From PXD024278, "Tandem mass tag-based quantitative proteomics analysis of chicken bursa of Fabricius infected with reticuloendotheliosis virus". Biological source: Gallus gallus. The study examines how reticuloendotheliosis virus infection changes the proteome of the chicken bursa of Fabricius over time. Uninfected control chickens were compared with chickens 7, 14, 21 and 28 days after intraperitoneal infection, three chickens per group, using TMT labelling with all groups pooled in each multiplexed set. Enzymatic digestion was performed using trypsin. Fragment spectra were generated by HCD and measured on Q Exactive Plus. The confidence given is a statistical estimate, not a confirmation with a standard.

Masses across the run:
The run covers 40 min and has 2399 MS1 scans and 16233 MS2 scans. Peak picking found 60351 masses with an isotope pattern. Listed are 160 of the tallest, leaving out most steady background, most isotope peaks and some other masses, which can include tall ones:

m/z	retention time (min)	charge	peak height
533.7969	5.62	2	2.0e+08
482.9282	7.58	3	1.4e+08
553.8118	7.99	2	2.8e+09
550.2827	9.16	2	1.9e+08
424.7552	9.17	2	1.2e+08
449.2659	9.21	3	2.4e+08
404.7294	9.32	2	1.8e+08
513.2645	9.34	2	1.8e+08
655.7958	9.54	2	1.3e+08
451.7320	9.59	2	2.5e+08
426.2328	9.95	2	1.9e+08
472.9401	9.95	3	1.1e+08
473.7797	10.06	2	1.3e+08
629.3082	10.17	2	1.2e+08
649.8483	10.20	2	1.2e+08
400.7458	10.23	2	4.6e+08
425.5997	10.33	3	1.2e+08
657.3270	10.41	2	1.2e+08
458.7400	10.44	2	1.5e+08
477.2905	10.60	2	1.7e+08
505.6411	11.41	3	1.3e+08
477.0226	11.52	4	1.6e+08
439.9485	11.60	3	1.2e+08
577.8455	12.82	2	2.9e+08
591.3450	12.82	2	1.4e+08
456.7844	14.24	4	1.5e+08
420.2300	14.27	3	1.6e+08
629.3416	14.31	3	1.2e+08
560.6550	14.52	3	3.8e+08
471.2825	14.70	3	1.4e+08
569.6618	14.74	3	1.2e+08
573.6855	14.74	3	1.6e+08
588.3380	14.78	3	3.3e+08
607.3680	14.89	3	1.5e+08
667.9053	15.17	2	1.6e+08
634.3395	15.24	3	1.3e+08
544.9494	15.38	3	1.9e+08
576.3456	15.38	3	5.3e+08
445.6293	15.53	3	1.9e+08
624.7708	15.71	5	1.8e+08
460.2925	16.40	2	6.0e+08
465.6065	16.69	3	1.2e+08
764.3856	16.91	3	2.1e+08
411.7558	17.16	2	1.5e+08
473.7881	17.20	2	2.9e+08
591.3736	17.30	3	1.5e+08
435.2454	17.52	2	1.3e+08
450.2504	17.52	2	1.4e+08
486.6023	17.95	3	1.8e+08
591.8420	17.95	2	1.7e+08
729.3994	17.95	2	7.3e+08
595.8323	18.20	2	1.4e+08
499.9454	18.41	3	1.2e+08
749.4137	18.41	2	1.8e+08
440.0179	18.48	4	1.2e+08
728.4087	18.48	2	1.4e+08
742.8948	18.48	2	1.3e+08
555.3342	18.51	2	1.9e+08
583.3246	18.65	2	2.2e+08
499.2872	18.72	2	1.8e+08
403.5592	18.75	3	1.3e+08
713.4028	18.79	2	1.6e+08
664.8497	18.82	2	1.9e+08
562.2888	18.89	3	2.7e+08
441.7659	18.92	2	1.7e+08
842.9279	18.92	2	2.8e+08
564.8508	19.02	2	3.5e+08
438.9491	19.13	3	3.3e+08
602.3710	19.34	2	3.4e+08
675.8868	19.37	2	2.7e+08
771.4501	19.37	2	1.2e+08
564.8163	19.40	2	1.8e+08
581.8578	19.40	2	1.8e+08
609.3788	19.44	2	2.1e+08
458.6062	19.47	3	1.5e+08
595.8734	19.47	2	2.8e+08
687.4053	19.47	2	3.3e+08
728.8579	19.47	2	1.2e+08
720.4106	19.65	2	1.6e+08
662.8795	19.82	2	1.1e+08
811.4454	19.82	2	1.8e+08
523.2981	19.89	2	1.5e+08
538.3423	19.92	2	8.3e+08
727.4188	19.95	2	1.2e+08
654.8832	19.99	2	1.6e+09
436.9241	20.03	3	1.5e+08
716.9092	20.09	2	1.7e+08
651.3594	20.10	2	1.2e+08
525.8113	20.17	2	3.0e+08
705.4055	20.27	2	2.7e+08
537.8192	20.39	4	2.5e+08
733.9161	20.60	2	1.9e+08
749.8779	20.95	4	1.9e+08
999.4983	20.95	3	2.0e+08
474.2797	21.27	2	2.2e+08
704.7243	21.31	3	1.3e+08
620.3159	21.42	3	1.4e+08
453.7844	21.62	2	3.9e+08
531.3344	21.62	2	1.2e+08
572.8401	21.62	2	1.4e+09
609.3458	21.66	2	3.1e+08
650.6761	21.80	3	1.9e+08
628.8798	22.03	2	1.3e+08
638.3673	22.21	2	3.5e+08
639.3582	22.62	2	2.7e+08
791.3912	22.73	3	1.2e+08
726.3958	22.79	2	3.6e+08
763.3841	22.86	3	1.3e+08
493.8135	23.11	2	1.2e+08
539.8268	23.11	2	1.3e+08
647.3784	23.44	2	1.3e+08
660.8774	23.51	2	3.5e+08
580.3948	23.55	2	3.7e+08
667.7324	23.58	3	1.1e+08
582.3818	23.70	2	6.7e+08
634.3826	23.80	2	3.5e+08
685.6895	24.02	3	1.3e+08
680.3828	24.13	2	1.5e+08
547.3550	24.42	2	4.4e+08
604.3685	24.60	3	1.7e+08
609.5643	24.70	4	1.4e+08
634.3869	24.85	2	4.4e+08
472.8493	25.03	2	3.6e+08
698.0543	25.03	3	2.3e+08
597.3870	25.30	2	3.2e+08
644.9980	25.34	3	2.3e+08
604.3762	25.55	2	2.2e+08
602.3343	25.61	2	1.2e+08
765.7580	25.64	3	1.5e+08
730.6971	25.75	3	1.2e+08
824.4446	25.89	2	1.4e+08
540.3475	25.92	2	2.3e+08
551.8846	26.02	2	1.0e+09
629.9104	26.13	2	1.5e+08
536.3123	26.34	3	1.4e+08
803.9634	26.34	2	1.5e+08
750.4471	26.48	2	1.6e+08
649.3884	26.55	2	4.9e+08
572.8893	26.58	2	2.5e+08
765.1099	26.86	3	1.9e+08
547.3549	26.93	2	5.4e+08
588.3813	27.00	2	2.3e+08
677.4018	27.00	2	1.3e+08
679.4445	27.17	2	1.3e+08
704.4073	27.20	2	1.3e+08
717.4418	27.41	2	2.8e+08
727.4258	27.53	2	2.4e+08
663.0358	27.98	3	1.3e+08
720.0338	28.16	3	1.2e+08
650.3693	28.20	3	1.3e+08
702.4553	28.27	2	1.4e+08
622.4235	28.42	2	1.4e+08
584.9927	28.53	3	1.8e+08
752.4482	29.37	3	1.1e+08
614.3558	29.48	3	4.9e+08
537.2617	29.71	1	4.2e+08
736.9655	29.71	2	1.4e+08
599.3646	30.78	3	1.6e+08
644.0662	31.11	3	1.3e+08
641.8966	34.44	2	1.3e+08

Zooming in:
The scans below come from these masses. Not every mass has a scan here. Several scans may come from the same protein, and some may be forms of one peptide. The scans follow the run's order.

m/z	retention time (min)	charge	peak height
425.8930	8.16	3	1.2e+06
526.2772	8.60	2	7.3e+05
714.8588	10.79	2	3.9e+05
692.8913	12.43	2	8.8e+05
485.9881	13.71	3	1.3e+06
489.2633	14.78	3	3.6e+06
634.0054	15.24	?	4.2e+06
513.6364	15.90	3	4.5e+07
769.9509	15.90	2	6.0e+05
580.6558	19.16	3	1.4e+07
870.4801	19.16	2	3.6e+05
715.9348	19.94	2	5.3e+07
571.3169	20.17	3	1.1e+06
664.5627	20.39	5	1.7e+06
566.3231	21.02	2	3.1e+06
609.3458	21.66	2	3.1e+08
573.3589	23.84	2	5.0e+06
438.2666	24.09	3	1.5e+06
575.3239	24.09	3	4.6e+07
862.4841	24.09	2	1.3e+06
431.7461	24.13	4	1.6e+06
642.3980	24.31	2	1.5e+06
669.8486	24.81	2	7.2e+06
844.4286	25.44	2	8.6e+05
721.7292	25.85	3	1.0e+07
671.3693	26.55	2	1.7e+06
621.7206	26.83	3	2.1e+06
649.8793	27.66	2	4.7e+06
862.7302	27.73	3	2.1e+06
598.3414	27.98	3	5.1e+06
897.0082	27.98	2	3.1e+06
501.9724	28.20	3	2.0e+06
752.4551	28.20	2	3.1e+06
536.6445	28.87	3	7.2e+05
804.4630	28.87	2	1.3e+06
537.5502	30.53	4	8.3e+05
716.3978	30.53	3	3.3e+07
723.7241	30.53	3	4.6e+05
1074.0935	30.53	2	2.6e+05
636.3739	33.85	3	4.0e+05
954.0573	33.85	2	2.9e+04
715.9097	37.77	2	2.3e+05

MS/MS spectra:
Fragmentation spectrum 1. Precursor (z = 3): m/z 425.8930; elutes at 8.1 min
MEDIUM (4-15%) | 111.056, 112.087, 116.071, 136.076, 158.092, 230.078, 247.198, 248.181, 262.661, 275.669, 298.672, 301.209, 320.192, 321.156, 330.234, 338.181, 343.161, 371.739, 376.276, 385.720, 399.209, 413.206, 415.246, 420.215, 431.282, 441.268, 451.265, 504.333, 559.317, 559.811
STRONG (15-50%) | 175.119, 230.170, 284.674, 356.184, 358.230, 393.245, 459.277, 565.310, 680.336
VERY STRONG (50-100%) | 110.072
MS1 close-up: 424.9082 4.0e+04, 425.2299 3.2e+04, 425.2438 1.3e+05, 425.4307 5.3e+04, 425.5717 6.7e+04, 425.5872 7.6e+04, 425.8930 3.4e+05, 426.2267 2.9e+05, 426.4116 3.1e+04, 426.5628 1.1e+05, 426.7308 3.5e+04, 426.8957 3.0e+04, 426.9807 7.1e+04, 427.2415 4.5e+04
Hits:
1. [TMT6plex]-QTHDNLYR, near certain, 99%
Source protein: Protein tweety homolog (TTYH3, A0A8V0Z5R3)
Peak annotations: immonium H 110.072 | y1 175.119 | b2 459.277 | cleaved tag 230.170 | y5 680.336 | b1 358.230 | y4 565.310 | b4²⁺ 356.184 | immonium Y 136.076 | b5²⁺ 413.206 | y2 338.181 | y1-NH3 158.092 | b2-H2O 441.268 | y2-NH3 321.156 | a2 431.282 | y3 451.265 | immonium R-NH3 112.087 | b3²⁺ 298.672 | a1 330.234 | internal-DN 230.078 | p-NH3³⁺ 420.215 | internal-DNL 343.161

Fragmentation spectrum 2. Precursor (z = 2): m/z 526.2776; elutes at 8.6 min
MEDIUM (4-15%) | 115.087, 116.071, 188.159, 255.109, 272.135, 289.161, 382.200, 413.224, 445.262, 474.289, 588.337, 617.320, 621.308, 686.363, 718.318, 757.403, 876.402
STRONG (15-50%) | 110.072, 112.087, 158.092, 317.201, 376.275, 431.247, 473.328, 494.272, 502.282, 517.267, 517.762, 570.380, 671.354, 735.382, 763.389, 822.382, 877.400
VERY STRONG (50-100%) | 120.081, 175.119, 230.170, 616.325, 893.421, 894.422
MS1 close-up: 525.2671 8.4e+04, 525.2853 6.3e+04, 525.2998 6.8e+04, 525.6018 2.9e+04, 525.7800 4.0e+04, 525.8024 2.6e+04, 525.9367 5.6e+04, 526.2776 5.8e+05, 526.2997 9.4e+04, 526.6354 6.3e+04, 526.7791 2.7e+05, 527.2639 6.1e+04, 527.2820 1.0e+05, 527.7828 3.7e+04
Hits:
1. [TMT6plex]-SNANFNR, very likely, 90%
Source protein: Calponin-1 (CNN1, P26932)
Peak annotations: y1 175.119 | cleaved tag 230.170 | b4 616.325 | immonium F 120.081 | b3 502.282 | p-NH3²⁺ 517.762 | immonium R-NH3 112.087 | y1-NH3 158.092 | b2 431.247 | b5 763.389 | p-H2O²⁺ 517.267 | b1 317.201 | y2-NH3 272.135 | y5 621.308 | a3 474.289 | y2 289.161

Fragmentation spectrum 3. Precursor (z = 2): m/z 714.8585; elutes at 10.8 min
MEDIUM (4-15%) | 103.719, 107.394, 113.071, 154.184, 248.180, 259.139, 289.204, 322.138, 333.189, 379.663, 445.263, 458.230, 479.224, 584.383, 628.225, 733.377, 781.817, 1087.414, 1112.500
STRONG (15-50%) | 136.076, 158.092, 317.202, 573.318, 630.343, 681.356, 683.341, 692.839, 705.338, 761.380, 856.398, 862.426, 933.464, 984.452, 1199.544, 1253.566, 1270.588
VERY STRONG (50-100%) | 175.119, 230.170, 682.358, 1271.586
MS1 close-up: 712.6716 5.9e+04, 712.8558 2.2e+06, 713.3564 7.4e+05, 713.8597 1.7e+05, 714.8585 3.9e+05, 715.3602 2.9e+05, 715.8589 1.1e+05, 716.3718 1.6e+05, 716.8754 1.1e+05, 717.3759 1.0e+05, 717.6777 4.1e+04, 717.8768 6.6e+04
Hits:
1. [TMT6plex]-SQQGMTAYGTR, near certain, 99%
Source protein: Calponin-1 (CNN1, P26932)
Peak annotations: cleaved tag 230.170 | y1 175.119 | b7 933.464 | immonium Y 136.076 | b1 317.202 | b6 862.426 | b5 761.380 | y8 856.398 | y1-NH3 158.092 | b3 573.318 | b4 630.343 | y9 984.452 | b2 445.263 | y2-NH3 259.139 | a1 289.204 | y3 333.189 | y4-NH3 479.224 | internal-YGT 322.138

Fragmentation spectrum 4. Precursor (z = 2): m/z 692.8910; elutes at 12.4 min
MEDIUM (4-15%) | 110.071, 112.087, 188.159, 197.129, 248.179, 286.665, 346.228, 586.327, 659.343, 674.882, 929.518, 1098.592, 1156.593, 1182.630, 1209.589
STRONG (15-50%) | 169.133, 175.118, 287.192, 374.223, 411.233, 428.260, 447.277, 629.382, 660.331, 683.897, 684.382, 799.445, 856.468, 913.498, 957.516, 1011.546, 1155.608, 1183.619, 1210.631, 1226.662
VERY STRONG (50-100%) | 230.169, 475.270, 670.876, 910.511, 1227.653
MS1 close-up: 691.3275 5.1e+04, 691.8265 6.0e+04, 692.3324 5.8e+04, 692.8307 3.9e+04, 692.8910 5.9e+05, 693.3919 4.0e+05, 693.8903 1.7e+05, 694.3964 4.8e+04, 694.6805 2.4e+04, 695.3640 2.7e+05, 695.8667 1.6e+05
Hits:
1. [TMT6plex]-GSTPVQGTPVGR, near certain, 99%
Source protein: Structure-specific endonuclease subunit SLX4 (SLX4, A0A8V0YNU3)
Peak annotations: cleaved tag 230.169 | y9 910.511 | b3 475.270 | y1 175.118 | b8 957.516 | y4-NH3 411.233 | y4 428.260 | b6 799.445 | b2 374.223 | internal-PV-CO 169.133 | b7 856.468 | p-NH3²⁺ 684.382 | b1 287.192 | y10 1011.546 | a3 447.277 | internal-PV 197.129 | immonium R-NH3 112.087 | y6 586.327 | a2 346.228 | y11 1098.592 | a8 929.518

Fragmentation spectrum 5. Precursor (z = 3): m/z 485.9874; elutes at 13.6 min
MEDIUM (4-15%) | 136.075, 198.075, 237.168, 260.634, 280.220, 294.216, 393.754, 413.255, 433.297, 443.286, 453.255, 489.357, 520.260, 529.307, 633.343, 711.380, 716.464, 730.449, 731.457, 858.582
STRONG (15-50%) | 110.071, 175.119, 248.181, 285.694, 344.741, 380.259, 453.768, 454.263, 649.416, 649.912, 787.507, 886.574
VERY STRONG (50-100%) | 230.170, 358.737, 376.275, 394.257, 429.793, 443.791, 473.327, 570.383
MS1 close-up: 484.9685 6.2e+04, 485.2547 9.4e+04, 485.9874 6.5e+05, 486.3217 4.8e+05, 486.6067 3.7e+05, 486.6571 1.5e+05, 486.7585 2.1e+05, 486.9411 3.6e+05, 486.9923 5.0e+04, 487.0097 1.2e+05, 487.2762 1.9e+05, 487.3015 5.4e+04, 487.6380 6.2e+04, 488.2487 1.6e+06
Hits:
1. [TMT6plex]-K[TMT6plex]EAVPPK[TMT6plex], near certain, 99%
Source protein: Large ribosomal subunit protein uL23 (RPL23A, A0A8V1AGP8)
Peak annotations: b3²⁺ 394.257 | y1 376.275 | y3 570.383 | cleaved tag 230.170 | b2²⁺ 358.737 | y2 473.327 | b4²⁺ 443.791 | y3²⁺ 285.694 | b3 787.507 | b4 886.574 | a4 858.582 | b2 716.464 | y2²⁺ 237.168 | b1²⁺ 294.216

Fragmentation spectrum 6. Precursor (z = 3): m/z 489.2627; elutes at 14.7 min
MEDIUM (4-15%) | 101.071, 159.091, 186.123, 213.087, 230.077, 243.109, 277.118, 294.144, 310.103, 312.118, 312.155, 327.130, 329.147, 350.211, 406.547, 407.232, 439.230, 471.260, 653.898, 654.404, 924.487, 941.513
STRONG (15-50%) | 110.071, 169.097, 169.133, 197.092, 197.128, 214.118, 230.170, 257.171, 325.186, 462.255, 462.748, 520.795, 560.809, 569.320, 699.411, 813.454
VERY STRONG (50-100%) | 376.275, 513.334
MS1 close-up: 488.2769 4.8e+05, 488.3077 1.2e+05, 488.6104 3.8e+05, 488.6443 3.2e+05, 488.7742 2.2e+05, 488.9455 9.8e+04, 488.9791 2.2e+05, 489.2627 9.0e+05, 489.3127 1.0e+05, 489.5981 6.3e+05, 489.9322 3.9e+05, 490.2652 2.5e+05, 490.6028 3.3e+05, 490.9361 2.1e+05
Hits:
1. VNDPVQNWHK[TMT6plex], near certain, 99%
Source protein: Calponin-1 (CNN1, P26932)
Peak annotations: y2 513.334 | y1 376.275 | cleaved tag 230.170 | y5-NH3²⁺ 462.748 | y7²⁺ 569.320 | immonium H 110.071 | y3 699.411 | y4 813.454 | internal-PV-CO 169.133 | b2 214.118 | y2²⁺ 257.171 | b2-NH3 197.092 | internal-PVQ 325.186 | y6²⁺ 520.795 | y7-NH3²⁺ 560.809 | internal-PV 197.128 | internal-ND 230.077 | y5²⁺ 471.260 | y5 941.513 | y3²⁺ 350.211 | y4²⁺ 407.232 | immonium W 159.091 | y5-NH3 924.487 | internal-QN 243.109 | internal-DP 213.087 | immonium Q 101.071 | a2 186.123 | internal-PVQN 439.230 | b3-NH3 312.118 | internal-NDP 327.130 | internal-DPV 312.155 | b3 329.147

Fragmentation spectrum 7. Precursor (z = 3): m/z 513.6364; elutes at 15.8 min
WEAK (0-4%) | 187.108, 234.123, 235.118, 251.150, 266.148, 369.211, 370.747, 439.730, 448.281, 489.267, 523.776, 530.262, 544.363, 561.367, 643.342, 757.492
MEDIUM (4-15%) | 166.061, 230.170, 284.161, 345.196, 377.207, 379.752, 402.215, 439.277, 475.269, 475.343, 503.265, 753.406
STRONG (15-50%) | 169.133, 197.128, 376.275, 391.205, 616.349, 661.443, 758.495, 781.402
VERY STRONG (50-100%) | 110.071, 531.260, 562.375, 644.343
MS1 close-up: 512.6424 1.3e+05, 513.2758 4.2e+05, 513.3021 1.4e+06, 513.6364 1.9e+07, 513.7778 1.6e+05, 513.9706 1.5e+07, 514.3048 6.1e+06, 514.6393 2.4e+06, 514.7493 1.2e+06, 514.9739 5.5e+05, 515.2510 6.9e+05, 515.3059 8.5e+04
Hits:
1. [TMT6plex]-DGEIHPVSVK[TMT6plex], near certain, 99%
Source protein: 10 kDa heat shock protein, mitochondrial (HSPE1, A0A8V0YR61)
Peak annotations: immonium H 110.071 | y3 562.375 | b3 531.260 | b4 644.343 | internal-PV-CO 169.133 | y5 758.495 | y1 376.275 | y4 661.443 | b5 781.402 | a4 616.349 | b5²⁺ 391.205 | internal-PV 197.128 | y2 475.343 | a3 503.265 | a5 753.406 | cleaved tag 230.170 | y5²⁺ 379.752 | internal-PVS 284.161 | b1 345.196 | b2 402.215 | y6-H2O²⁺ 439.277 | b6²⁺ 439.730 | internal-IH 251.150 | b8-H2O²⁺ 523.776 | y6²⁺ 448.281 | internal-PVS-H2O 266.148 | internal-HP 235.118 | y5-H2O²⁺ 370.747 | y3-H2O 544.363 | b7²⁺ 489.267 | internal-VS 187.108

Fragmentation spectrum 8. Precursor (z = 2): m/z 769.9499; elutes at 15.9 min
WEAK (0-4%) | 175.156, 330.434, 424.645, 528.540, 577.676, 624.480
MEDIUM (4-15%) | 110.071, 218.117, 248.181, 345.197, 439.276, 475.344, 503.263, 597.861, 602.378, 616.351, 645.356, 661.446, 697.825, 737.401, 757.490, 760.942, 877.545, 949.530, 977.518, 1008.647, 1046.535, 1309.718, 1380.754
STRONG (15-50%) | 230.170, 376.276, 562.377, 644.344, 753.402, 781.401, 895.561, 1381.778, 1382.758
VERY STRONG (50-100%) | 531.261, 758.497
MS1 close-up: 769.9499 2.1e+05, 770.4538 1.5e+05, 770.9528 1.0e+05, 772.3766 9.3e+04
Same neutral mass as scan 7, at another charge and at about the same time. The peaks in common include that scan's b3, b4, b5, y1, y2, y3, y4 and y5.
Hits:
1. [TMT6plex]-DGEIHPVSVK[TMT6plex], near certain, 99%
Source protein: 10 kDa heat shock protein, mitochondrial (HSPE1, A0A8V0YR61)
Peak annotations: y5 758.497 | b3 531.261 | b5 781.401 | b4 644.344 | y1 376.276 | cleaved tag 230.170 | y3 562.377 | y6 895.561 | a4 616.351 | immonium H 110.071 | p-H2O²⁺ 760.942 | b1 345.197 | y4 661.446 | y6-H2O 877.545 | a3 503.263 | y6-H2O²⁺ 439.276 | y7 1008.647 | y2 475.344 | b7 977.518 | y9²⁺ 597.861 | a7 949.530 | b8-H2O 1046.535

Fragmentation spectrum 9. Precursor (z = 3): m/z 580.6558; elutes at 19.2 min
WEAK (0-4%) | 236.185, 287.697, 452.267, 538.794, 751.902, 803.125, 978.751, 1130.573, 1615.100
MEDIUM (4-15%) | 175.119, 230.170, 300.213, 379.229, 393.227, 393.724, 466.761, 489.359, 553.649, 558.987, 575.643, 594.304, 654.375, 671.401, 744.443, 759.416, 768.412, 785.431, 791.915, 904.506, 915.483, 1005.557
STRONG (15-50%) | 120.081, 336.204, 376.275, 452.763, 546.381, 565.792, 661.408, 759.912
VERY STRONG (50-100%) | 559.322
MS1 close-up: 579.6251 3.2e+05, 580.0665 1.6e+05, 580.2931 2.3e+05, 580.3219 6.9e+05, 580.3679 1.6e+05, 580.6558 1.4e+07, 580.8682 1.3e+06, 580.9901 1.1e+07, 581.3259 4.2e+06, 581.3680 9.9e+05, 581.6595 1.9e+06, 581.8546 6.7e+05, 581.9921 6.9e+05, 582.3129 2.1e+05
Hits:
1. [TMT6plex]-RIGDNFM[Oxidation]DGLK[TMT6plex], near certain, 99%
Source protein: Calponin-1 (CNN1, P26932)
Peak annotations: p-CH4SO³⁺ 559.322 | b4²⁺ 336.204 | y3 546.381 | immonium F 120.081 | y1 376.275 | y4 661.408 | cleaved tag 230.170 | b5²⁺ 393.227 | b5-NH3 768.412 | y5-CH4SO 744.443 | b4 671.401 | y7-CH4SO 1005.557 | y2 489.359 | b6²⁺ 466.761 | b4-NH3 654.375 | b6-NH3 915.483 | b8-CH4SO 1130.573

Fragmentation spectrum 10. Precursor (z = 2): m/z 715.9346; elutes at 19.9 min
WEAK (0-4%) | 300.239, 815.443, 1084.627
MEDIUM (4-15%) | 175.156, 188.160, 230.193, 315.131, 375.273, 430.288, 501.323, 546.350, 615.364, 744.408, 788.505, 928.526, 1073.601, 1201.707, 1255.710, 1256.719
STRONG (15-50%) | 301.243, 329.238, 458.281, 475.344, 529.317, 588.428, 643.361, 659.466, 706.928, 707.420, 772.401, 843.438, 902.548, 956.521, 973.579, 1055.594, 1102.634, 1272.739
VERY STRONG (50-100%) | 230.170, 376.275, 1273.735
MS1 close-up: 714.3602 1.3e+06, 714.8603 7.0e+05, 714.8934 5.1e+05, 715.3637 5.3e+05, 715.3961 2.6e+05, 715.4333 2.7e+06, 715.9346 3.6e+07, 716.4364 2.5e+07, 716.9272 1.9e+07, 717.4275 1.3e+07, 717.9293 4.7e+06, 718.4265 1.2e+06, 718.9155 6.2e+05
Hits:
1. [TMT6plex]-VEANEALVK[TMT6plex], near certain, 99%
Source protein: ATP synthase F(1) complex subunit delta, mitochondrial (ATP5D, A0A1D5NW93)
Peak annotations: cleaved tag 230.170 | y1 376.275 | b7 956.521 | b6 843.438 | b2 458.281 | b1 329.238 | y2 475.344 | b5 772.401 | b8 1055.594 | a1 301.243 | y4 659.466 | y8 1102.634 | p-NH3²⁺ 707.420 | y7 973.579 | y3 588.428 | p-H2O²⁺ 706.928 | b4 643.361 | b3 529.317 | y6 902.548 | a5 744.408 | a2 430.288 | y5 788.505 | a7 928.526 | internal-EAN 315.131 | a4 615.364 | a3 501.323 | y8-H2O 1084.627 | a6 815.443

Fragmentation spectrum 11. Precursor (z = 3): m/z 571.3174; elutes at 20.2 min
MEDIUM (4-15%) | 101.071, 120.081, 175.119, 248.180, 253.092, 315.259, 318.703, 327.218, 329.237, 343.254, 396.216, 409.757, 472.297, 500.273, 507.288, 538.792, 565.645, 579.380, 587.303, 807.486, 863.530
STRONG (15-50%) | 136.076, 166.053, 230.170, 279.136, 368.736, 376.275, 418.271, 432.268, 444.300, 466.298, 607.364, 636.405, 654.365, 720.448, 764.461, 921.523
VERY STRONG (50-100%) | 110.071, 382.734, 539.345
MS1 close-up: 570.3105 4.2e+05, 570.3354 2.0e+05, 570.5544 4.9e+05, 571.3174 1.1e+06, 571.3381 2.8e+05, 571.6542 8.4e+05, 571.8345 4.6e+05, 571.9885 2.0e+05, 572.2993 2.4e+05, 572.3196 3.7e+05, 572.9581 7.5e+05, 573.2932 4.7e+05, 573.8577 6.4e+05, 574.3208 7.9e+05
Hits:
1. [TMT6plex]-LTYLSNHDYK[TMT6plex], near certain, 99%
Source protein: Target of rapamycin complex 2 subunit MAPKAP1 (MAPKAP1, Q9W6S3)
Peak annotations: immonium H 110.071 | cleaved tag 230.170 | y1 376.275 | y3 654.365 | b3 607.364 | immonium Y 136.076 | b4 720.448 | b2 444.300 | b6 921.523 | y4²⁺ 396.216 | b5 807.486 | p-NH3³⁺ 565.645 | b1 343.254 | internal-HD 253.092 | b8²⁺ 587.303 | a1 315.259

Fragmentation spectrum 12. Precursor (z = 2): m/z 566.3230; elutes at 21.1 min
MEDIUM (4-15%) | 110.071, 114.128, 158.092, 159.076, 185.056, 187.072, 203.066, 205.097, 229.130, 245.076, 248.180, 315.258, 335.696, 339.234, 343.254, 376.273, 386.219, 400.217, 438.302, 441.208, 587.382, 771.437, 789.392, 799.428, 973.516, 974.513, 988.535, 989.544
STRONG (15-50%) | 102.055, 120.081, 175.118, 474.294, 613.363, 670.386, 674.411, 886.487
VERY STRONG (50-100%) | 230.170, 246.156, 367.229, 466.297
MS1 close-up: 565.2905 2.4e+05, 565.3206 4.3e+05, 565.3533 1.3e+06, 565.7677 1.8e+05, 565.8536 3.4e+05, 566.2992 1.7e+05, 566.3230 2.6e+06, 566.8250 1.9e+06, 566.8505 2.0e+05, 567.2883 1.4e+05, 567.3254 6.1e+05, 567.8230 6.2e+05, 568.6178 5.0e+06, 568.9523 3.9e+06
Hits:
1. [TMT6plex]-IMLSPDAR, very likely, 90%
Source protein: NAD kinase (RCJMB04_9i6, Q5F3R0)
Peak annotations: y2 246.156 | cleaved tag 230.170 | b6 886.487 | y1 175.118 | b2 474.294 | b4 674.411 | b1 343.254 | b3 587.382 | y1-NH3 158.092 | a1 315.258 | y2-NH3 229.130 | y7 789.392 | y4-NH3 441.208

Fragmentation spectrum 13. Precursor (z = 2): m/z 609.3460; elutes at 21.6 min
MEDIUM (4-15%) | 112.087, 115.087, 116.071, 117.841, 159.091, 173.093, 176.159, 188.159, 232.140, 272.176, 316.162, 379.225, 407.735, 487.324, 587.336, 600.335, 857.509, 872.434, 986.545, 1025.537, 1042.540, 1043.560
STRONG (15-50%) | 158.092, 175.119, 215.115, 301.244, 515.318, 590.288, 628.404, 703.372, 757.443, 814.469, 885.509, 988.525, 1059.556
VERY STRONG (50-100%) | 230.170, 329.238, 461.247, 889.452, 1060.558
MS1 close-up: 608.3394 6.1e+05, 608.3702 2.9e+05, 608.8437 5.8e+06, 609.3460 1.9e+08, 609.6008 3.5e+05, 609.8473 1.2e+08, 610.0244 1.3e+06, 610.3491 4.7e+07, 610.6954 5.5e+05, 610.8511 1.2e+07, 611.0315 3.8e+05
Hits:
1. [TMT6plex]-VWIEGATGR, near certain, 99%
Source protein: Calponin-1 (CNN1, P26932)
Peak annotations: cleaved tag 230.170 | y8 889.452 | b1 329.238 | y5 461.247 | a1 301.244 | y1 175.119 | b2 515.318 | y1-NH3 158.092 | b4 757.443 | y7 703.372 | y6 590.288 | b6 885.509 | b5 814.469 | b3 628.404 | y2-NH3 215.115 | y3-NH3 316.162 | immonium R-NH3 112.087 | a6 857.509 | b8 1043.560 | immonium W 159.091 | b7 986.545 | p-H2O²⁺ 600.335 | a2 487.324 | internal-AT 173.093 | y2 232.140 | y8-NH3 872.434

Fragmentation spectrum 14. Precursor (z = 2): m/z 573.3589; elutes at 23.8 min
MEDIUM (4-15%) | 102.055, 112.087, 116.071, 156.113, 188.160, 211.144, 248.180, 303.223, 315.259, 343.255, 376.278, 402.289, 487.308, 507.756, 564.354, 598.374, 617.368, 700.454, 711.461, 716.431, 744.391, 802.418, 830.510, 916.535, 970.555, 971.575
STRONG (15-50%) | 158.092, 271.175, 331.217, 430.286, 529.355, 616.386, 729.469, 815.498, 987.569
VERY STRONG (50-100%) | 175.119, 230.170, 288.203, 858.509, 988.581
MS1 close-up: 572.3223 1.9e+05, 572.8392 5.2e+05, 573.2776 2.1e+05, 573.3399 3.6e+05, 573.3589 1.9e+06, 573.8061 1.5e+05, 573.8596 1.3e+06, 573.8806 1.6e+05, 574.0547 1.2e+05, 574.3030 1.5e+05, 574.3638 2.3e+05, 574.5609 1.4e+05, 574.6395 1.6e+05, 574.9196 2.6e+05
Hits:
1. [TMT6plex]-TVVSLELR, very likely, 95%
Source protein: UDP-glucose ceramide glucosyltransferase-like 1 (UGGT1, A0A8V1A016)
Peak annotations: y2 288.203 | y1 175.119 | cleaved tag 230.170 | b6 858.509 | b4 616.386 | b2 430.286 | b5 729.469 | y1-NH3 158.092 | b3 529.355 | b1 331.217 | y7 815.498 | y2-NH3 271.175 | y6 716.431 | b4-H2O 598.374 | b5-H2O 711.461 | p-H2O²⁺ 564.354 | a1 303.223 | immonium E 102.055 | a2 402.289 | immonium R-NH3 112.087

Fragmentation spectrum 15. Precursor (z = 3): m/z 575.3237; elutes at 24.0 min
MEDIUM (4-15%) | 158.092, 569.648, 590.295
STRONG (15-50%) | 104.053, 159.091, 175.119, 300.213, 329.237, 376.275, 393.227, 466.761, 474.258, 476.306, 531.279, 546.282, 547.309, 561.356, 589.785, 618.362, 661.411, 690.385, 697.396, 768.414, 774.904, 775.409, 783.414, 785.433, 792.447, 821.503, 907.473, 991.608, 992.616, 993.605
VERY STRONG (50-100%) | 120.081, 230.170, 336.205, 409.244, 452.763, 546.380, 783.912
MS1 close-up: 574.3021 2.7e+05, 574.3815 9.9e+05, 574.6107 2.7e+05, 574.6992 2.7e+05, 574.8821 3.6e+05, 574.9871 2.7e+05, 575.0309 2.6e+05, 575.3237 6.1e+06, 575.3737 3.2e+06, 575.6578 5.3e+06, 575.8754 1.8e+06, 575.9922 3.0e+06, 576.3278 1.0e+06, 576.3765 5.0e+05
Against scan 9, this peptide measures about 16.00 Da lighter. Recurring here: that scan's b4²⁺, b5²⁺, b6²⁺, y1, y3 and y4.
Hits:
1. [TMT6plex]-RIGDNFMDGLK[TMT6plex], near certain, 99%
Source protein: Calponin-1 (CNN1, P26932)
Peak annotations: b4²⁺ 336.205 | cleaved tag 230.170 | y3 546.380 | immonium F 120.081 | y1 376.275 | y4 661.411 | b5²⁺ 393.227 | b5-NH3 768.414 | b6²⁺ 466.761 | immonium M 104.053 | y5 792.447 | p-NH3³⁺ 569.648

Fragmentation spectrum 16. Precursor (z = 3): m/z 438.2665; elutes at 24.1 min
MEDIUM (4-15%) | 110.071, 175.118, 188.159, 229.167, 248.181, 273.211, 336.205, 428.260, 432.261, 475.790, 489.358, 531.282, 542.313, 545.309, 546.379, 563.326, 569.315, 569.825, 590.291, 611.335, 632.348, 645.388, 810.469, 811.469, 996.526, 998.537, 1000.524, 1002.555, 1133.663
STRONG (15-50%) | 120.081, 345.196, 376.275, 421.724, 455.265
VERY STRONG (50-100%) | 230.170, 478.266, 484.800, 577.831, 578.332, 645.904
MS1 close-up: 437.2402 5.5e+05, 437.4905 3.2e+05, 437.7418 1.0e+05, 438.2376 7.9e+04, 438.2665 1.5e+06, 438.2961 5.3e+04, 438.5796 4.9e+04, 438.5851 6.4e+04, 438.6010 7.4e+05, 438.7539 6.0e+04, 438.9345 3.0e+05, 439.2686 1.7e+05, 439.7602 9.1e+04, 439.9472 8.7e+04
Hits:
1. [TMT6plex]-ISSYSGIK[TMT6plex], toss-up, 45%
2. another sequence or form, toss-up, 55%
Source protein: FERRY endosomal RAB5 effector complex subunit 3 (C12orf4, A0A8V0ZQQ5), if the peptide is right
Peak annotations: cleaved tag 230.170 | y1 376.275 | y3 546.379 | p-H2O³⁺ 432.261 | y2 489.358

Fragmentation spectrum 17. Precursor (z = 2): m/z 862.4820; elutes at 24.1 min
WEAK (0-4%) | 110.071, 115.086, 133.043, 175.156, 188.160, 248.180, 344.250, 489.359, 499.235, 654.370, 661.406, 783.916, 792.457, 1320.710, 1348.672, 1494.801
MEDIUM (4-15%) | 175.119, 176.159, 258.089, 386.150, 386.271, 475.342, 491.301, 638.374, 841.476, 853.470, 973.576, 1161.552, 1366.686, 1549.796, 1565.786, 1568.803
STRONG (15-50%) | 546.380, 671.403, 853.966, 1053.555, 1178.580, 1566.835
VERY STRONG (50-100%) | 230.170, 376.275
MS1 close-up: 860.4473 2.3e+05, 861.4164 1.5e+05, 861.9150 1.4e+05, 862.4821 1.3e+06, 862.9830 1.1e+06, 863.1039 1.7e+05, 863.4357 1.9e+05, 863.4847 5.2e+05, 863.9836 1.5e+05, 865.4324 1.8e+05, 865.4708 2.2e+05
The same neutral mass as scan 15, at another charge and at about the same time. The peaks in common include that scan's y1, y3 and y4.
Hits:
1. [TMT6plex]-RIGDNFMDGLK[TMT6plex], near certain, 99%
Source protein: Calponin-1 (CNN1, P26932)
Peak annotations: y1 376.275 | cleaved tag 230.170 | p-NH3²⁺ 853.966 | y3 546.380 | b8 1178.580 | b4 671.403 | y7 1053.555 | p-H2O²⁺ 853.470 | b8-NH3 1161.552 | b1 386.271 | b4-NH3 654.370 | y4 661.406 | y2 489.359

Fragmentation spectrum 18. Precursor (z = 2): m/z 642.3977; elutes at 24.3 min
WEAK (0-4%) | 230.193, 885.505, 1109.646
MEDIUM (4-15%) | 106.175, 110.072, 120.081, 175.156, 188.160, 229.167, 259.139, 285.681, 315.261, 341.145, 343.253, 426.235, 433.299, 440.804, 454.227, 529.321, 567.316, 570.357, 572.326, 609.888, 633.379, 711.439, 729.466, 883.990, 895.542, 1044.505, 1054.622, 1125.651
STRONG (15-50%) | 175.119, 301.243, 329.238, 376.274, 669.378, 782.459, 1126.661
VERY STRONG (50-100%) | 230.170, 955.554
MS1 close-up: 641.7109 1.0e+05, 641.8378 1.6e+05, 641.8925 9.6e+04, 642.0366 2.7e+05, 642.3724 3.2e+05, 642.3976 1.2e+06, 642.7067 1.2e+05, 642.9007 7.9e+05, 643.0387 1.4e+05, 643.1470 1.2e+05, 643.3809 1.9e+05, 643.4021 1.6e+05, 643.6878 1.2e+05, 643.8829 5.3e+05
Hits:
1. [TMT6plex]-VPENIIITR, near certain, 99%
Source protein: Structural maintenance of chromosomes protein 5 (SMC5, Q5ZJY5)
Peak annotations: cleaved tag 230.170 | y8 955.554 | a1 301.243 | b1 329.238 | y1 175.119 | b4 669.378 | b5 782.459 | internal-PENI 454.227 | y6 729.466 | b6 895.542 | internal-PEN 341.145 | y2-NH3 259.139 | internal-PENII 567.316

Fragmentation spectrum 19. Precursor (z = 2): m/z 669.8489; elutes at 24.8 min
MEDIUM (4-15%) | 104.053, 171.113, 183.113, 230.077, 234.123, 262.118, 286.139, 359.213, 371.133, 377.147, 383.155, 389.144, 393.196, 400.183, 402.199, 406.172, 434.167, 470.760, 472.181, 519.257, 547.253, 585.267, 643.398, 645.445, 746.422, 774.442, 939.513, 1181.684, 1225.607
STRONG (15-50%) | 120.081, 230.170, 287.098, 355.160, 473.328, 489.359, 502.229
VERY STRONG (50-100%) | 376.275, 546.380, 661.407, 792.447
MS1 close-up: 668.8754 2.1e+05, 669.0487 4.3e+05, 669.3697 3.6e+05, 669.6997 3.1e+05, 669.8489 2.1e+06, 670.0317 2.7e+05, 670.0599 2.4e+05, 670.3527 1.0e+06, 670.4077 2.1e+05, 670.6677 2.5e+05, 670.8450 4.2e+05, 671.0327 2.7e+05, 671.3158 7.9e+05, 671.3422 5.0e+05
Relative to scan 15, this peptide measures about 385.27 Da lighter. The peaks in common include that scan's y1, y3, y4 and y5.
Hits:
1. IGDNFMDGLK[TMT6plex], near certain, 99%
Source protein: Calponin-1 (CNN1, P26932)
Peak annotations: y3 546.380 | y4 661.407 | y1 376.275 | y5 792.447 | cleaved tag 230.170 | immonium F 120.081 | y2 489.359 | internal-GDN 287.098 | internal-DN 230.077 | y6 939.513 | internal-GDNF 434.167 | internal-NF-CO 234.123 | b3 286.139 | b4-NH3 383.155 | b4 400.183 | y4-H2O 643.398 | b5 547.253 | internal-NF 262.118 | b2 171.113 | y5-H2O 774.442 | a5 519.257 | internal-DNF 377.147 | immonium M 104.053 | y9 1225.607

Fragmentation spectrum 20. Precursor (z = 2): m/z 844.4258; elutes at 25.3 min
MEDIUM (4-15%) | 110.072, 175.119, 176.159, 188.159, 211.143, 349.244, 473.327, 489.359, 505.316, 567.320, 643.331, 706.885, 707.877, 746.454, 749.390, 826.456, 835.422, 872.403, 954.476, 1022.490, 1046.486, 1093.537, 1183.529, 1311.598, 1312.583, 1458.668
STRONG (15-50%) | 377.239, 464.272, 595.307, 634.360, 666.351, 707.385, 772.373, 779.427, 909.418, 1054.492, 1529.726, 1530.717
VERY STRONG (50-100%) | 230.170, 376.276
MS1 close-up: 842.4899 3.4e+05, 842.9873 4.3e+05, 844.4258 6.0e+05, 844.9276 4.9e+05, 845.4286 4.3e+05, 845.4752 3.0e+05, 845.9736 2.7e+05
Hits:
1. [TMT6plex]-FSMALC[Carbamidomethyl]DEEK[TMT6plex], near certain, 99%
Source protein: Cytosolic phospholipase A2 (PLA2G4A, P49147)
Peak annotations: cleaved tag 230.170 | y1 376.276 | b4 666.351 | b1 377.239 | y3 634.360 | b7 1054.492 | b3 595.307 | b2 464.272 | y5 909.418 | b5 779.427 | a1 349.244 | y2 505.316 | y9 1311.598 | y6 1022.490 | b9 1312.583 | p-H2O²⁺ 835.422 | y7 1093.537 | b8 1183.529 | a3 567.320 | y4 749.390

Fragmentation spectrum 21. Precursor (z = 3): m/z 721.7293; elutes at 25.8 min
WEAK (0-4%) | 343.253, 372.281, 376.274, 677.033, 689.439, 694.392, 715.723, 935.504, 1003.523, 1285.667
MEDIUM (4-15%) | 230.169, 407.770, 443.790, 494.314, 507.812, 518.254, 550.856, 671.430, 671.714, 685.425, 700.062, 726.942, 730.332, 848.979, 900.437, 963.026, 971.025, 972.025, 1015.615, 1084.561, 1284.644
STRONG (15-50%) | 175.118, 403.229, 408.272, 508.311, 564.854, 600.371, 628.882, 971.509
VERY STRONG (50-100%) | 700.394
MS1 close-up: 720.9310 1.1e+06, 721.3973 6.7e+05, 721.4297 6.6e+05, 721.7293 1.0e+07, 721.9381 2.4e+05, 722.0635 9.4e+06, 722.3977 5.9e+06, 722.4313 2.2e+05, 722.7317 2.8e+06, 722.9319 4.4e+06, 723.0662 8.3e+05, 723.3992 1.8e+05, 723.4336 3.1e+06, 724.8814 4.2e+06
Hits:
1. [TMT6plex]-LK[TMT6plex]DAEIAGLM[Oxidation]EDLDR, near certain, 99%
Source protein: Protein S100-A6 (S100A6, Q98953)
Peak annotations: p-CH4SO³⁺ 700.394 | b3²⁺ 408.272 | b5²⁺ 508.311 | y1 175.118 | b8²⁺ 628.882 | b6²⁺ 564.854 | y3 403.229 | b7²⁺ 600.371 | cleaved tag 230.169 | b9²⁺ 685.425 | y12-CH4SO 1284.644 | y8-CH4SO 900.437 | y6-CH4SO 730.332 | b4²⁺ 443.790 | y4 518.254 | y10-CH4SO 1084.561 | b5 1015.615 | b1 343.253 | p-H2O³⁺ 715.723

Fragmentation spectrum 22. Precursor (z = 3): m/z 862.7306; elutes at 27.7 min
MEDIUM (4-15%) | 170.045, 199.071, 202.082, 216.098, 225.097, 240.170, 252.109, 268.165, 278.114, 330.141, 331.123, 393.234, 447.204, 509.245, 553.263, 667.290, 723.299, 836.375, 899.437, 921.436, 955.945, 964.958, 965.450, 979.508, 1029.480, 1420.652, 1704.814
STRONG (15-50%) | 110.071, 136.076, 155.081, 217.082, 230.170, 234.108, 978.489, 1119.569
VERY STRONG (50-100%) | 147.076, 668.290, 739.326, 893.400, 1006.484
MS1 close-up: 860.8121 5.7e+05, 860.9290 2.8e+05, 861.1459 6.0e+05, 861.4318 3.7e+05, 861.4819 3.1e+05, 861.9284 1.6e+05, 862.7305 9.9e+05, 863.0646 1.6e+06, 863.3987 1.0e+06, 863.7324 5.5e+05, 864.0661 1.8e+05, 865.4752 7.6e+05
Hits:
1. [TMT6plex]-YC[Carbamidomethyl]DAPGLLGEDGLNHSFYNSQ, near certain, 99%
Source protein: Calponin-1 (CNN1, P26932)
Peak annotations: b3 668.290 | b6 893.400 | b4 739.326 | b7 1006.484 | y1 147.076 | y2 234.108 | immonium H 110.071 | a7 978.489 | immonium Y 136.076 | internal-PG 155.081 | b8 1119.569 | cleaved tag 230.170 | y2-NH3 217.082 | b16-H2O²⁺ 955.945 | internal-NH 252.109 | internal-PGL 268.165 | y2-H2O 216.098 | b15²⁺ 921.436 | b1 393.234 | y3-NH3 331.123 | y3-H2O 330.141 | b16²⁺ 964.958 | b5 836.375 | internal-NS 202.082 | internal-YN 278.114 | b14 1704.814 | internal-HS 225.097 | b17-H2O²⁺ 1029.480 | b2 553.263 | b11 1420.652

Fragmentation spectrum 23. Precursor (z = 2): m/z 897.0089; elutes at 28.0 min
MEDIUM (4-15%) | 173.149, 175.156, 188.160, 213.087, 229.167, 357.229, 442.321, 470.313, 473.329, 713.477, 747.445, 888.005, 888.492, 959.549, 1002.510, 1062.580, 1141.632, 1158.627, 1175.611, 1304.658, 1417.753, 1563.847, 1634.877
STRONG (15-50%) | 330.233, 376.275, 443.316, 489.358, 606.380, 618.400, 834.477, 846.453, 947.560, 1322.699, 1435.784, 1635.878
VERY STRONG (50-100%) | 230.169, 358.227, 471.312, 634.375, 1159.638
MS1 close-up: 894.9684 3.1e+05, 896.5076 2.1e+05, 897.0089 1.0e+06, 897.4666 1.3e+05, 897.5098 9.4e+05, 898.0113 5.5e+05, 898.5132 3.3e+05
Hits:
1. [TMT6plex]-QLYPDLSEELK[TMT6plex], near certain, 99%
Source protein: UDP-glucose ceramide glucosyltransferase-like 1 (UGGT1, A0A8V1A016)
Peak annotations: y8 1159.638 | b1 358.227 | b3 634.375 | b2 471.312 | cleaved tag 230.169 | y1 376.275 | y6 947.560 | b5 846.453 | y2 489.358 | y9 1322.699 | a3 606.380 | a1 330.233 | y10 1435.784 | y5 834.477 | a2 443.316 | y3 618.400 | p-NH3²⁺ 888.492 | p-H2O²⁺ 888.005 | b9 1304.658 | y4 747.445 | y7 1062.580 | b8 1175.611 | y8-H2O 1141.632 | internal-PD 213.087

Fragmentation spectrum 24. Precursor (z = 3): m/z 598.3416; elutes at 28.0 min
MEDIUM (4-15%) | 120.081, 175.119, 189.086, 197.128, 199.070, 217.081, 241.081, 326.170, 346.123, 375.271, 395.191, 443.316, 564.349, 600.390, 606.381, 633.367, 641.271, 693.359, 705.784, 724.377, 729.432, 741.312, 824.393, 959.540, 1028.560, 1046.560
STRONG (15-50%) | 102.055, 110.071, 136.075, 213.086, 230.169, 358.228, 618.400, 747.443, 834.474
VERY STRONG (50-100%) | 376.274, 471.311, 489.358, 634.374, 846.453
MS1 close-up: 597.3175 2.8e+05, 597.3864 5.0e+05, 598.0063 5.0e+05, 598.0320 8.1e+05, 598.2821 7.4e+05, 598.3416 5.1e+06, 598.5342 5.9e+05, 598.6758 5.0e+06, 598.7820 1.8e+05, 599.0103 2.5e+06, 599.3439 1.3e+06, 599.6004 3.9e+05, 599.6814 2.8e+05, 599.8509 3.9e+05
Same neutral mass as scan 23, at another charge and at about the same time. Shared peaks include scan 23's b2, b3, b5, y1, y2, y3, y4 and y5.
Hits:
1. [TMT6plex]-QLYPDLSEELK[TMT6plex], near certain, 99%
Source protein: UDP-glucose ceramide glucosyltransferase-like 1 (UGGT1, A0A8V1A016)
Peak annotations: y1 376.274 | b3 634.374 | b5 846.453 | y2 489.358 | b2 471.311 | internal-PD 213.086 | cleaved tag 230.169 | y3 618.400 | immonium Y 136.075 | b1 358.228 | y5 834.474 | y4 747.443 | immonium E 102.055 | a3 606.381 | internal-SE 217.081 | internal-SE-CO 189.086 | y3-H2O 600.390 | b7-H2O 1028.560 | b6 959.540 | y4-H2O 729.432 | internal-SE-H2O 199.070 | internal-PDL 326.170 | a2 443.316 | b7 1046.560 | internal-SEE 346.123

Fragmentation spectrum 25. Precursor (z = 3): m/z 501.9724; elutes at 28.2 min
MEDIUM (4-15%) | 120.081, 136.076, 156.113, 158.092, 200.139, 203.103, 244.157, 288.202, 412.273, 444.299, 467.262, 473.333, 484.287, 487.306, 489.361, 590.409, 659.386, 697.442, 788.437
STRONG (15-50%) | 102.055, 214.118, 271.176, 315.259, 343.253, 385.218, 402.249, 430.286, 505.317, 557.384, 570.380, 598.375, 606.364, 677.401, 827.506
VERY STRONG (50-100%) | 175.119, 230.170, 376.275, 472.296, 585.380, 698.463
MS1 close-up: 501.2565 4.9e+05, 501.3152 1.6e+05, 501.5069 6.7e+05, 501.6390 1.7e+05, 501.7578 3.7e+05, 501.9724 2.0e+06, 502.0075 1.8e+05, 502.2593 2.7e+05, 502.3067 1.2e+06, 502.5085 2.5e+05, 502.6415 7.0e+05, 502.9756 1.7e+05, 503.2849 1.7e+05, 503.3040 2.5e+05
Hits:
1. [TMT6plex]-IELLEATEK[TMT6plex], near certain, 99%
Source protein: Structural maintenance of chromosomes protein 5 (SMC5, Q5ZJY5)
Peak annotations: b3 585.380 | y1 376.275 | b2 472.296 | cleaved tag 230.170 | b4 698.463 | y2 505.317 | b5 827.506 | y3 606.364 | b1 343.253 | immonium E 102.055 | y4 677.401 | a1 315.259 | a3 557.384 | y4-H2O 659.386 | y2-H2O 487.306 | y5-H2O 788.437 | a2 444.299 | y2-H2O²⁺ 244.157

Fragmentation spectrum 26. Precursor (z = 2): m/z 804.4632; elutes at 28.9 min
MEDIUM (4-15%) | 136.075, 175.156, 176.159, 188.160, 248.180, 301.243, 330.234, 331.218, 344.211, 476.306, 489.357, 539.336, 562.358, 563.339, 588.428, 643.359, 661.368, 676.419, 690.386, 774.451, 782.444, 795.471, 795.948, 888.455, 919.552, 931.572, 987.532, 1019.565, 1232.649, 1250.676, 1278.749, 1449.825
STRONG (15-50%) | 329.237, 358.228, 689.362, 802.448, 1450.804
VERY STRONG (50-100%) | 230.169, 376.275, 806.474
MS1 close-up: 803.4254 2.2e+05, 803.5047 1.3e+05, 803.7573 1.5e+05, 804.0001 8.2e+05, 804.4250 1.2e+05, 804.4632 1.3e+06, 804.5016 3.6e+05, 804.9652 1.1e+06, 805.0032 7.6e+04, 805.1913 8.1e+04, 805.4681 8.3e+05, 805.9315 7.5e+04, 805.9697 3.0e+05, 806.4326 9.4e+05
Hits:
1. [TMT6plex]-QTTEIPFWK[TMT6plex], near certain, 99%
Source protein: Protein tweety homolog (TTYH3, A0A8V0Z5R3)
Peak annotations: cleaved tag 230.169 | y4 806.474 | y1 376.275 | b4 689.362 | b5 802.448 | b1 358.228 | y2 562.358 | a1 330.234 | p-NH3²⁺ 795.948 | a5 774.451 | y5 919.552 | a4 661.368 | b8 1232.649

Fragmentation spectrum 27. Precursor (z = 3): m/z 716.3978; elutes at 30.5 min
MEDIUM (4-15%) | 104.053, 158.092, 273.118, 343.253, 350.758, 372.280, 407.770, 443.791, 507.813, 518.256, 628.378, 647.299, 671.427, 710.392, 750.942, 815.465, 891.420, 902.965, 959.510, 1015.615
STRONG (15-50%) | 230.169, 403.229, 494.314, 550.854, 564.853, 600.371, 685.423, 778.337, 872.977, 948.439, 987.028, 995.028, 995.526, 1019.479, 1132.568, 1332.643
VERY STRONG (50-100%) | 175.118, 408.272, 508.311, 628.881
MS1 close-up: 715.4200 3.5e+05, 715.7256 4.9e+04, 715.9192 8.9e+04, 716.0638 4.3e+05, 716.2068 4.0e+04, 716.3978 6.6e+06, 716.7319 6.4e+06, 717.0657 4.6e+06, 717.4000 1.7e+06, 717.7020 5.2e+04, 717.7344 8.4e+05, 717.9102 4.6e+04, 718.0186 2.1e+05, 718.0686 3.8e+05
Relative to scan 21, the neutral mass is about 15.99 Da lighter. Shared peaks include scan 21's b5²⁺, b6²⁺, b7²⁺, b8²⁺, b9²⁺, y1, y3 and y4.
Hits:
1. [TMT6plex]-LK[TMT6plex]DAEIAGLMEDLDR, near certain, 99%
Source protein: Protein S100-A6 (S100A6, Q98953)
Peak annotations: b3²⁺ 408.272 | b5²⁺ 508.311 | y1 175.118 | b8²⁺ 628.881 | b7²⁺ 600.371 | y3 403.229 | b6²⁺ 564.853 | b9²⁺ 685.423 | y9 1019.479 | y8 948.439 | b12²⁺ 872.977 | y12 1332.643 | cleaved tag 230.169 | b14²⁺ 987.028 | y6 778.337 | y10 1132.568 | y4 518.256 | b4²⁺ 443.791 | p-H2O³⁺ 710.392 | y14²⁺ 902.965 | b5 1015.615 | y2-NH3 273.118 | y1-NH3 158.092 | y7 891.420 | y5 647.299 | b10²⁺ 750.942 | b1 343.253 | b11²⁺ 815.465 | b2²⁺ 350.758 | immonium M 104.053

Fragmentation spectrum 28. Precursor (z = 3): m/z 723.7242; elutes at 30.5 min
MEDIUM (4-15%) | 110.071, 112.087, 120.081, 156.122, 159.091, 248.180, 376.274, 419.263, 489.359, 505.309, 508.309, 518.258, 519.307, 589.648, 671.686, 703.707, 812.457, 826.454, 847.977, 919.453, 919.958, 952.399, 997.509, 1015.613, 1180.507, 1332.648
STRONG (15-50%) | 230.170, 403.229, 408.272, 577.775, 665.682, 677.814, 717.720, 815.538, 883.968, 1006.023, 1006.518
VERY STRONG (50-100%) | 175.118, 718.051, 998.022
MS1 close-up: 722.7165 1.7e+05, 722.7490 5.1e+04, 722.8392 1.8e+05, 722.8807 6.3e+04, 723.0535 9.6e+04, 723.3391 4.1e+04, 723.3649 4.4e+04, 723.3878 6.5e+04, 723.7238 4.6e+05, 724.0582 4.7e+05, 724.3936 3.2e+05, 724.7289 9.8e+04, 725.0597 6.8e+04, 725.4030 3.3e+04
Hits: unidentified

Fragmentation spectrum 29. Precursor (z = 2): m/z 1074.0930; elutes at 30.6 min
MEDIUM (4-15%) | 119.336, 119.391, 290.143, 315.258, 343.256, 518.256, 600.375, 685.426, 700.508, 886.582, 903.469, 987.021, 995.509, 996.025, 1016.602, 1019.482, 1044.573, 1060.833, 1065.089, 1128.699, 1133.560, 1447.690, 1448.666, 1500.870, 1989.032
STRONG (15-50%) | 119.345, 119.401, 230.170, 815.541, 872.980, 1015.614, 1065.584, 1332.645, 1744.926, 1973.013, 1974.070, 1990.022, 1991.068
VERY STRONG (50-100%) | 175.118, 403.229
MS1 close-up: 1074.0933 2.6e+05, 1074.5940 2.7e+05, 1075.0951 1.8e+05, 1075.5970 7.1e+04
Same neutral mass as scan 27, in a different charge state and at about the same time. Recurring here: that scan's b9²⁺, b12²⁺, b14²⁺, y1, y3, y4, y9 and y12.
Hits:
1. [TMT6plex]-LK[TMT6plex]DAEIAGLMEDLDR, near certain, 99%
Source protein: Protein S100-A6 (S100A6, Q98953)
Peak annotations: y1 175.118 | y3 403.229 | b3 815.541 | cleaved tag 230.170 | y12 1332.645 | b5 1015.614 | p-NH3²⁺ 1065.584 | b12 1744.926 | b12²⁺ 872.980 | y4 518.256 | b1 343.256 | b9²⁺ 685.426 | p-H2O²⁺ 1065.089 | b2 700.508 | y9 1019.482 | b14²⁺ 987.021 | a1 315.258 | b4 886.582 | y13 1447.690 | b7²⁺ 600.375 | b10 1500.870 | b6 1128.699 | y2 290.143

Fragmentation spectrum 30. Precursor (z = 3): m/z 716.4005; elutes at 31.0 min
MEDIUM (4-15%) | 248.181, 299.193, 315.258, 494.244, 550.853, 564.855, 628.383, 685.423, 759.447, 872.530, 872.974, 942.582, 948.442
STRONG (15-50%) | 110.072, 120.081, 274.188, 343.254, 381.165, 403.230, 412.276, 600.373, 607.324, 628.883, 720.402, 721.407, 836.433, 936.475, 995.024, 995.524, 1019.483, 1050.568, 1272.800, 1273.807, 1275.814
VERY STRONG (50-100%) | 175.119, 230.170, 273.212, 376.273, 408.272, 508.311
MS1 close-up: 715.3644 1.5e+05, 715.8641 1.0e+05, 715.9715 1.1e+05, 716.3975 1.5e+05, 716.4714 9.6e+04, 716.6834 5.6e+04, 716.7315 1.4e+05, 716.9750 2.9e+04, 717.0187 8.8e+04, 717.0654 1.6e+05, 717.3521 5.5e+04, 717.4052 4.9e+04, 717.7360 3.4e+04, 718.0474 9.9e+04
Same precursor as scan 27. Recurring here: that scan's b7²⁺, b8²⁺, b9²⁺, b12²⁺, y1, y3, y8 and y9.
Hits:
1. [TMT6plex]-LK[TMT6plex]DAEIAGLMEDLDR, near certain, 99%
Source protein: Protein S100-A6 (S100A6, Q98953)
Peak annotations: cleaved tag 230.170 | y1 175.119 | b3²⁺ 408.272 | b5²⁺ 508.311 | b8²⁺ 628.883 | y3 403.230 | y6-NH3²⁺ 381.165 | b1 343.254 | y9 1019.483 | b7²⁺ 600.373 | y8 948.442 | b12²⁺ 872.974 | b9²⁺ 685.423 | a1 315.258 | b6²⁺ 564.855

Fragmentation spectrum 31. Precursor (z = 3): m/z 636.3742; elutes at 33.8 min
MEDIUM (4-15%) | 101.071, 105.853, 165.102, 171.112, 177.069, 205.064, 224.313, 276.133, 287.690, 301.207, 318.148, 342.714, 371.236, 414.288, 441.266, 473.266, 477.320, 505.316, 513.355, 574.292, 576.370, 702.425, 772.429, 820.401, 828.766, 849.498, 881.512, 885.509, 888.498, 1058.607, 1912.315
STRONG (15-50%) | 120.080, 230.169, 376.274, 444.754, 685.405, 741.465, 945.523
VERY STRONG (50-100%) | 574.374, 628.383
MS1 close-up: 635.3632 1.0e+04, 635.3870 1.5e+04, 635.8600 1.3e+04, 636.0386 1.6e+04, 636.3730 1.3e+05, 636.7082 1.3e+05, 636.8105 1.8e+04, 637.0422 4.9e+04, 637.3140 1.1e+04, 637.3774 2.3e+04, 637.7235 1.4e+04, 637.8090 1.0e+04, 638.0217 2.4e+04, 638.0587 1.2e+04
Hits:
1. [TMT6plex]-ALVDIM[Oxidation]GLFQPTK[TMT6plex], near certain, 99%
Source protein: carnitine O-palmitoyltransferase (CPT1A, Q6B842)
Peak annotations: y3 574.374 | b4 628.383 | b5 741.465 | immonium F 120.080 | y1 376.274 | b7 945.523 | cleaved tag 230.169 | y4-NH3 685.405 | y2 477.320 | y3²⁺ 287.690 | internal-FQ 276.133 | y5 849.498 | internal-M[Oxidation]G 205.064 | b1 301.207 | b3 513.355 | y4-H2O²⁺ 342.714 | b6 888.498 | b8 1058.607 | b2 414.288 | internal-GL 171.112 | internal-LVDI 441.266 | internal-M[Oxidation]G-CO 177.069 | internal-IM[Oxidation]G 318.148 | y4 702.425 | immonium Q 101.071

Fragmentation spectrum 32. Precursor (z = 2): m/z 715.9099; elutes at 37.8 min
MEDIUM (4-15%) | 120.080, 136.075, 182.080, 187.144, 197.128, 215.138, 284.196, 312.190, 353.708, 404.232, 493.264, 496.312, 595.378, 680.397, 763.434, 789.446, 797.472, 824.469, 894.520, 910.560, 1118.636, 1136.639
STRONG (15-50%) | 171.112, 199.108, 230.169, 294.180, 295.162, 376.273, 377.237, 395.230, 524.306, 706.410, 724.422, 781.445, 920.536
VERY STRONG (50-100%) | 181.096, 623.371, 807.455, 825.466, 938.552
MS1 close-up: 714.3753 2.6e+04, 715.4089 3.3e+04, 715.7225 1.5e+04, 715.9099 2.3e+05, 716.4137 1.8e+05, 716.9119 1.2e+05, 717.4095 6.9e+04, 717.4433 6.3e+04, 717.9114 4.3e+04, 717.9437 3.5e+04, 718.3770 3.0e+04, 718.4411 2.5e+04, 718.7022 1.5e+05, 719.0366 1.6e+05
Hits:
1. [TMT6plex]-FFVTTLPTIY, near certain, 99%
Source protein: Thioredoxin related transmembrane protein 4 (TMX4, A0A8V0Z5Y9)
Peak annotations: b5 825.466 | b5-H2O 807.455 | internal-PT-H2O 181.096 | b6 938.552 | b3 623.371 | b2 524.306 | cleaved tag 230.169 | b4 724.422 | b6-H2O 920.536 | internal-PT 199.108 | internal-PT-CO 171.112 | b4-H2O 706.410 | y2 295.162 | internal-TLP-H2O 294.180 | b1 377.237 | internal-TLP 312.190 | b8-H2O 1118.636 | y1 182.080 | internal-TL-CO 187.144 | y4 493.264 | a5 797.472 | a6 910.560 | immonium Y 136.075 | b8 1136.639 | a3 595.378 | internal-TL 215.138 | immonium F 120.080 | internal-TL-H2O 197.128 | a2 496.312

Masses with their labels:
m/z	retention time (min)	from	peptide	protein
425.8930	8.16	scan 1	[TMT6plex]-QTHDNLYR	TTYH3
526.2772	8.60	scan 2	[TMT6plex]-SNANFNR	CNN1
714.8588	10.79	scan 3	[TMT6plex]-SQQGMTAYGTR	CNN1
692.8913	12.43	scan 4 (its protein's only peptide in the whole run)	[TMT6plex]-GSTPVQGTPVGR	SLX4 (rests on one peptide)
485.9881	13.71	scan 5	[TMT6plex]-K[TMT6plex]EAVPPK[TMT6plex]	RPL23A
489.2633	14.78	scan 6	VNDPVQNWHK[TMT6plex]	CNN1
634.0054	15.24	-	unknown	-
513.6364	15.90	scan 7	[TMT6plex]-DGEIHPVSVK[TMT6plex]	HSPE1
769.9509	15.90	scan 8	[TMT6plex]-DGEIHPVSVK[TMT6plex]	HSPE1
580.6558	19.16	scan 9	[TMT6plex]-RIGDNFM[Oxidation]DGLK[TMT6plex]	CNN1
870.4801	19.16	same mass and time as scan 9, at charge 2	[TMT6plex]-RIGDNFM[Oxidation]DGLK[TMT6plex]	CNN1
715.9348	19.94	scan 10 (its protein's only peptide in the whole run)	[TMT6plex]-VEANEALVK[TMT6plex]	ATP5D (rests on one peptide)
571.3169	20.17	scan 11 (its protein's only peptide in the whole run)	[TMT6plex]-LTYLSNHDYK[TMT6plex]	MAPKAP1 (rests on one peptide)
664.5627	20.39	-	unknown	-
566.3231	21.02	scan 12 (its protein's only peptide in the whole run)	[TMT6plex]-IMLSPDAR	NAD kinase (Q5F3R0) (rests on one peptide)
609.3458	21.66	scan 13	[TMT6plex]-VWIEGATGR	CNN1
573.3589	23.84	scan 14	[TMT6plex]-TVVSLELR	UGGT1
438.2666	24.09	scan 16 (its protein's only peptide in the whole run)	[TMT6plex]-ISSYSGIK[TMT6plex] (only a guess)	C12orf4, if the peptide is right (rests on one peptide)
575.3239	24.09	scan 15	[TMT6plex]-RIGDNFMDGLK[TMT6plex]	CNN1
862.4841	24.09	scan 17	[TMT6plex]-RIGDNFMDGLK[TMT6plex]	CNN1
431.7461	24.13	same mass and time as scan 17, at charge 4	[TMT6plex]-RIGDNFMDGLK[TMT6plex]	CNN1
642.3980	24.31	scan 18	[TMT6plex]-VPENIIITR	SMC5
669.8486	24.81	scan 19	IGDNFMDGLK[TMT6plex]	CNN1
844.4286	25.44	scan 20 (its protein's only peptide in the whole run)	[TMT6plex]-FSMALC[Carbamidomethyl]DEEK[TMT6plex]	PLA2G4A (rests on one peptide)
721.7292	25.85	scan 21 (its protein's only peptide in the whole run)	[TMT6plex]-LK[TMT6plex]DAEIAGLM[Oxidation]EDLDR	S100A6 (rests on one peptide)
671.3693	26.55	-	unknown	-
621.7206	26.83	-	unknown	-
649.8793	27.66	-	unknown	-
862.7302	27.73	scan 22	[TMT6plex]-YC[Carbamidomethyl]DAPGLLGEDGLNHSFYNSQ	CNN1
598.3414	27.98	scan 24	[TMT6plex]-QLYPDLSEELK[TMT6plex]	UGGT1
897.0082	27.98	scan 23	[TMT6plex]-QLYPDLSEELK[TMT6plex]	UGGT1
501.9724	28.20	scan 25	[TMT6plex]-IELLEATEK[TMT6plex]	SMC5
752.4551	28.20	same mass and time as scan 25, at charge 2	[TMT6plex]-IELLEATEK[TMT6plex]	SMC5
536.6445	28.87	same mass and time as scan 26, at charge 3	[TMT6plex]-QTTEIPFWK[TMT6plex]	TTYH3
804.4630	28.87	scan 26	[TMT6plex]-QTTEIPFWK[TMT6plex]	TTYH3
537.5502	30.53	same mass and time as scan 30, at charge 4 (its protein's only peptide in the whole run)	[TMT6plex]-LK[TMT6plex]DAEIAGLMEDLDR	S100A6 (rests on one peptide)
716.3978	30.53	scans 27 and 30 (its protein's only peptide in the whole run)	[TMT6plex]-LK[TMT6plex]DAEIAGLMEDLDR	S100A6 (rests on one peptide)
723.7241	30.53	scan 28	unknown	-
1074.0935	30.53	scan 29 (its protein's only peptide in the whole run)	[TMT6plex]-LK[TMT6plex]DAEIAGLMEDLDR	S100A6 (rests on one peptide)
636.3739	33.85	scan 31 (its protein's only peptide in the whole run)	[TMT6plex]-ALVDIM[Oxidation]GLFQPTK[TMT6plex]	CPT1A (rests on one peptide)
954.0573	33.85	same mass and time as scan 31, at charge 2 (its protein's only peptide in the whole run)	[TMT6plex]-ALVDIM[Oxidation]GLFQPTK[TMT6plex]	CPT1A (rests on one peptide)
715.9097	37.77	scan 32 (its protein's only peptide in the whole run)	[TMT6plex]-FFVTTLPTIY	TMX4 (rests on one peptide)

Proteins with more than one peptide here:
- Scans 1 and 26: 2 peptides of Protein tweety homolog (TTYH3, A0A8V0Z5R3). These scans cover residues 181-189 and 434-441 of its 528 residues.
- Scans 2, 3, 6, 9, 13, 15, 17, 19 and 22: 7 peptides of Calponin-1 (CNN1, P26932). These scans cover residues 2-8, 36-55, 75-84, 175-185 and 272-292 of its 292 residues.
- Scans 14, 23 and 24: 2 peptides of UDP-glucose ceramide glucosyltransferase-like 1 (UGGT1, A0A8V1A016). These scans cover residues 269-279 and 340-347 of its 1531 residues.
- Scans 18 and 25: 2 peptides of Structural maintenance of chromosomes protein 5 (SMC5, Q5ZJY5). These scans cover residues 109-117 and 172-180 of its 1065 residues.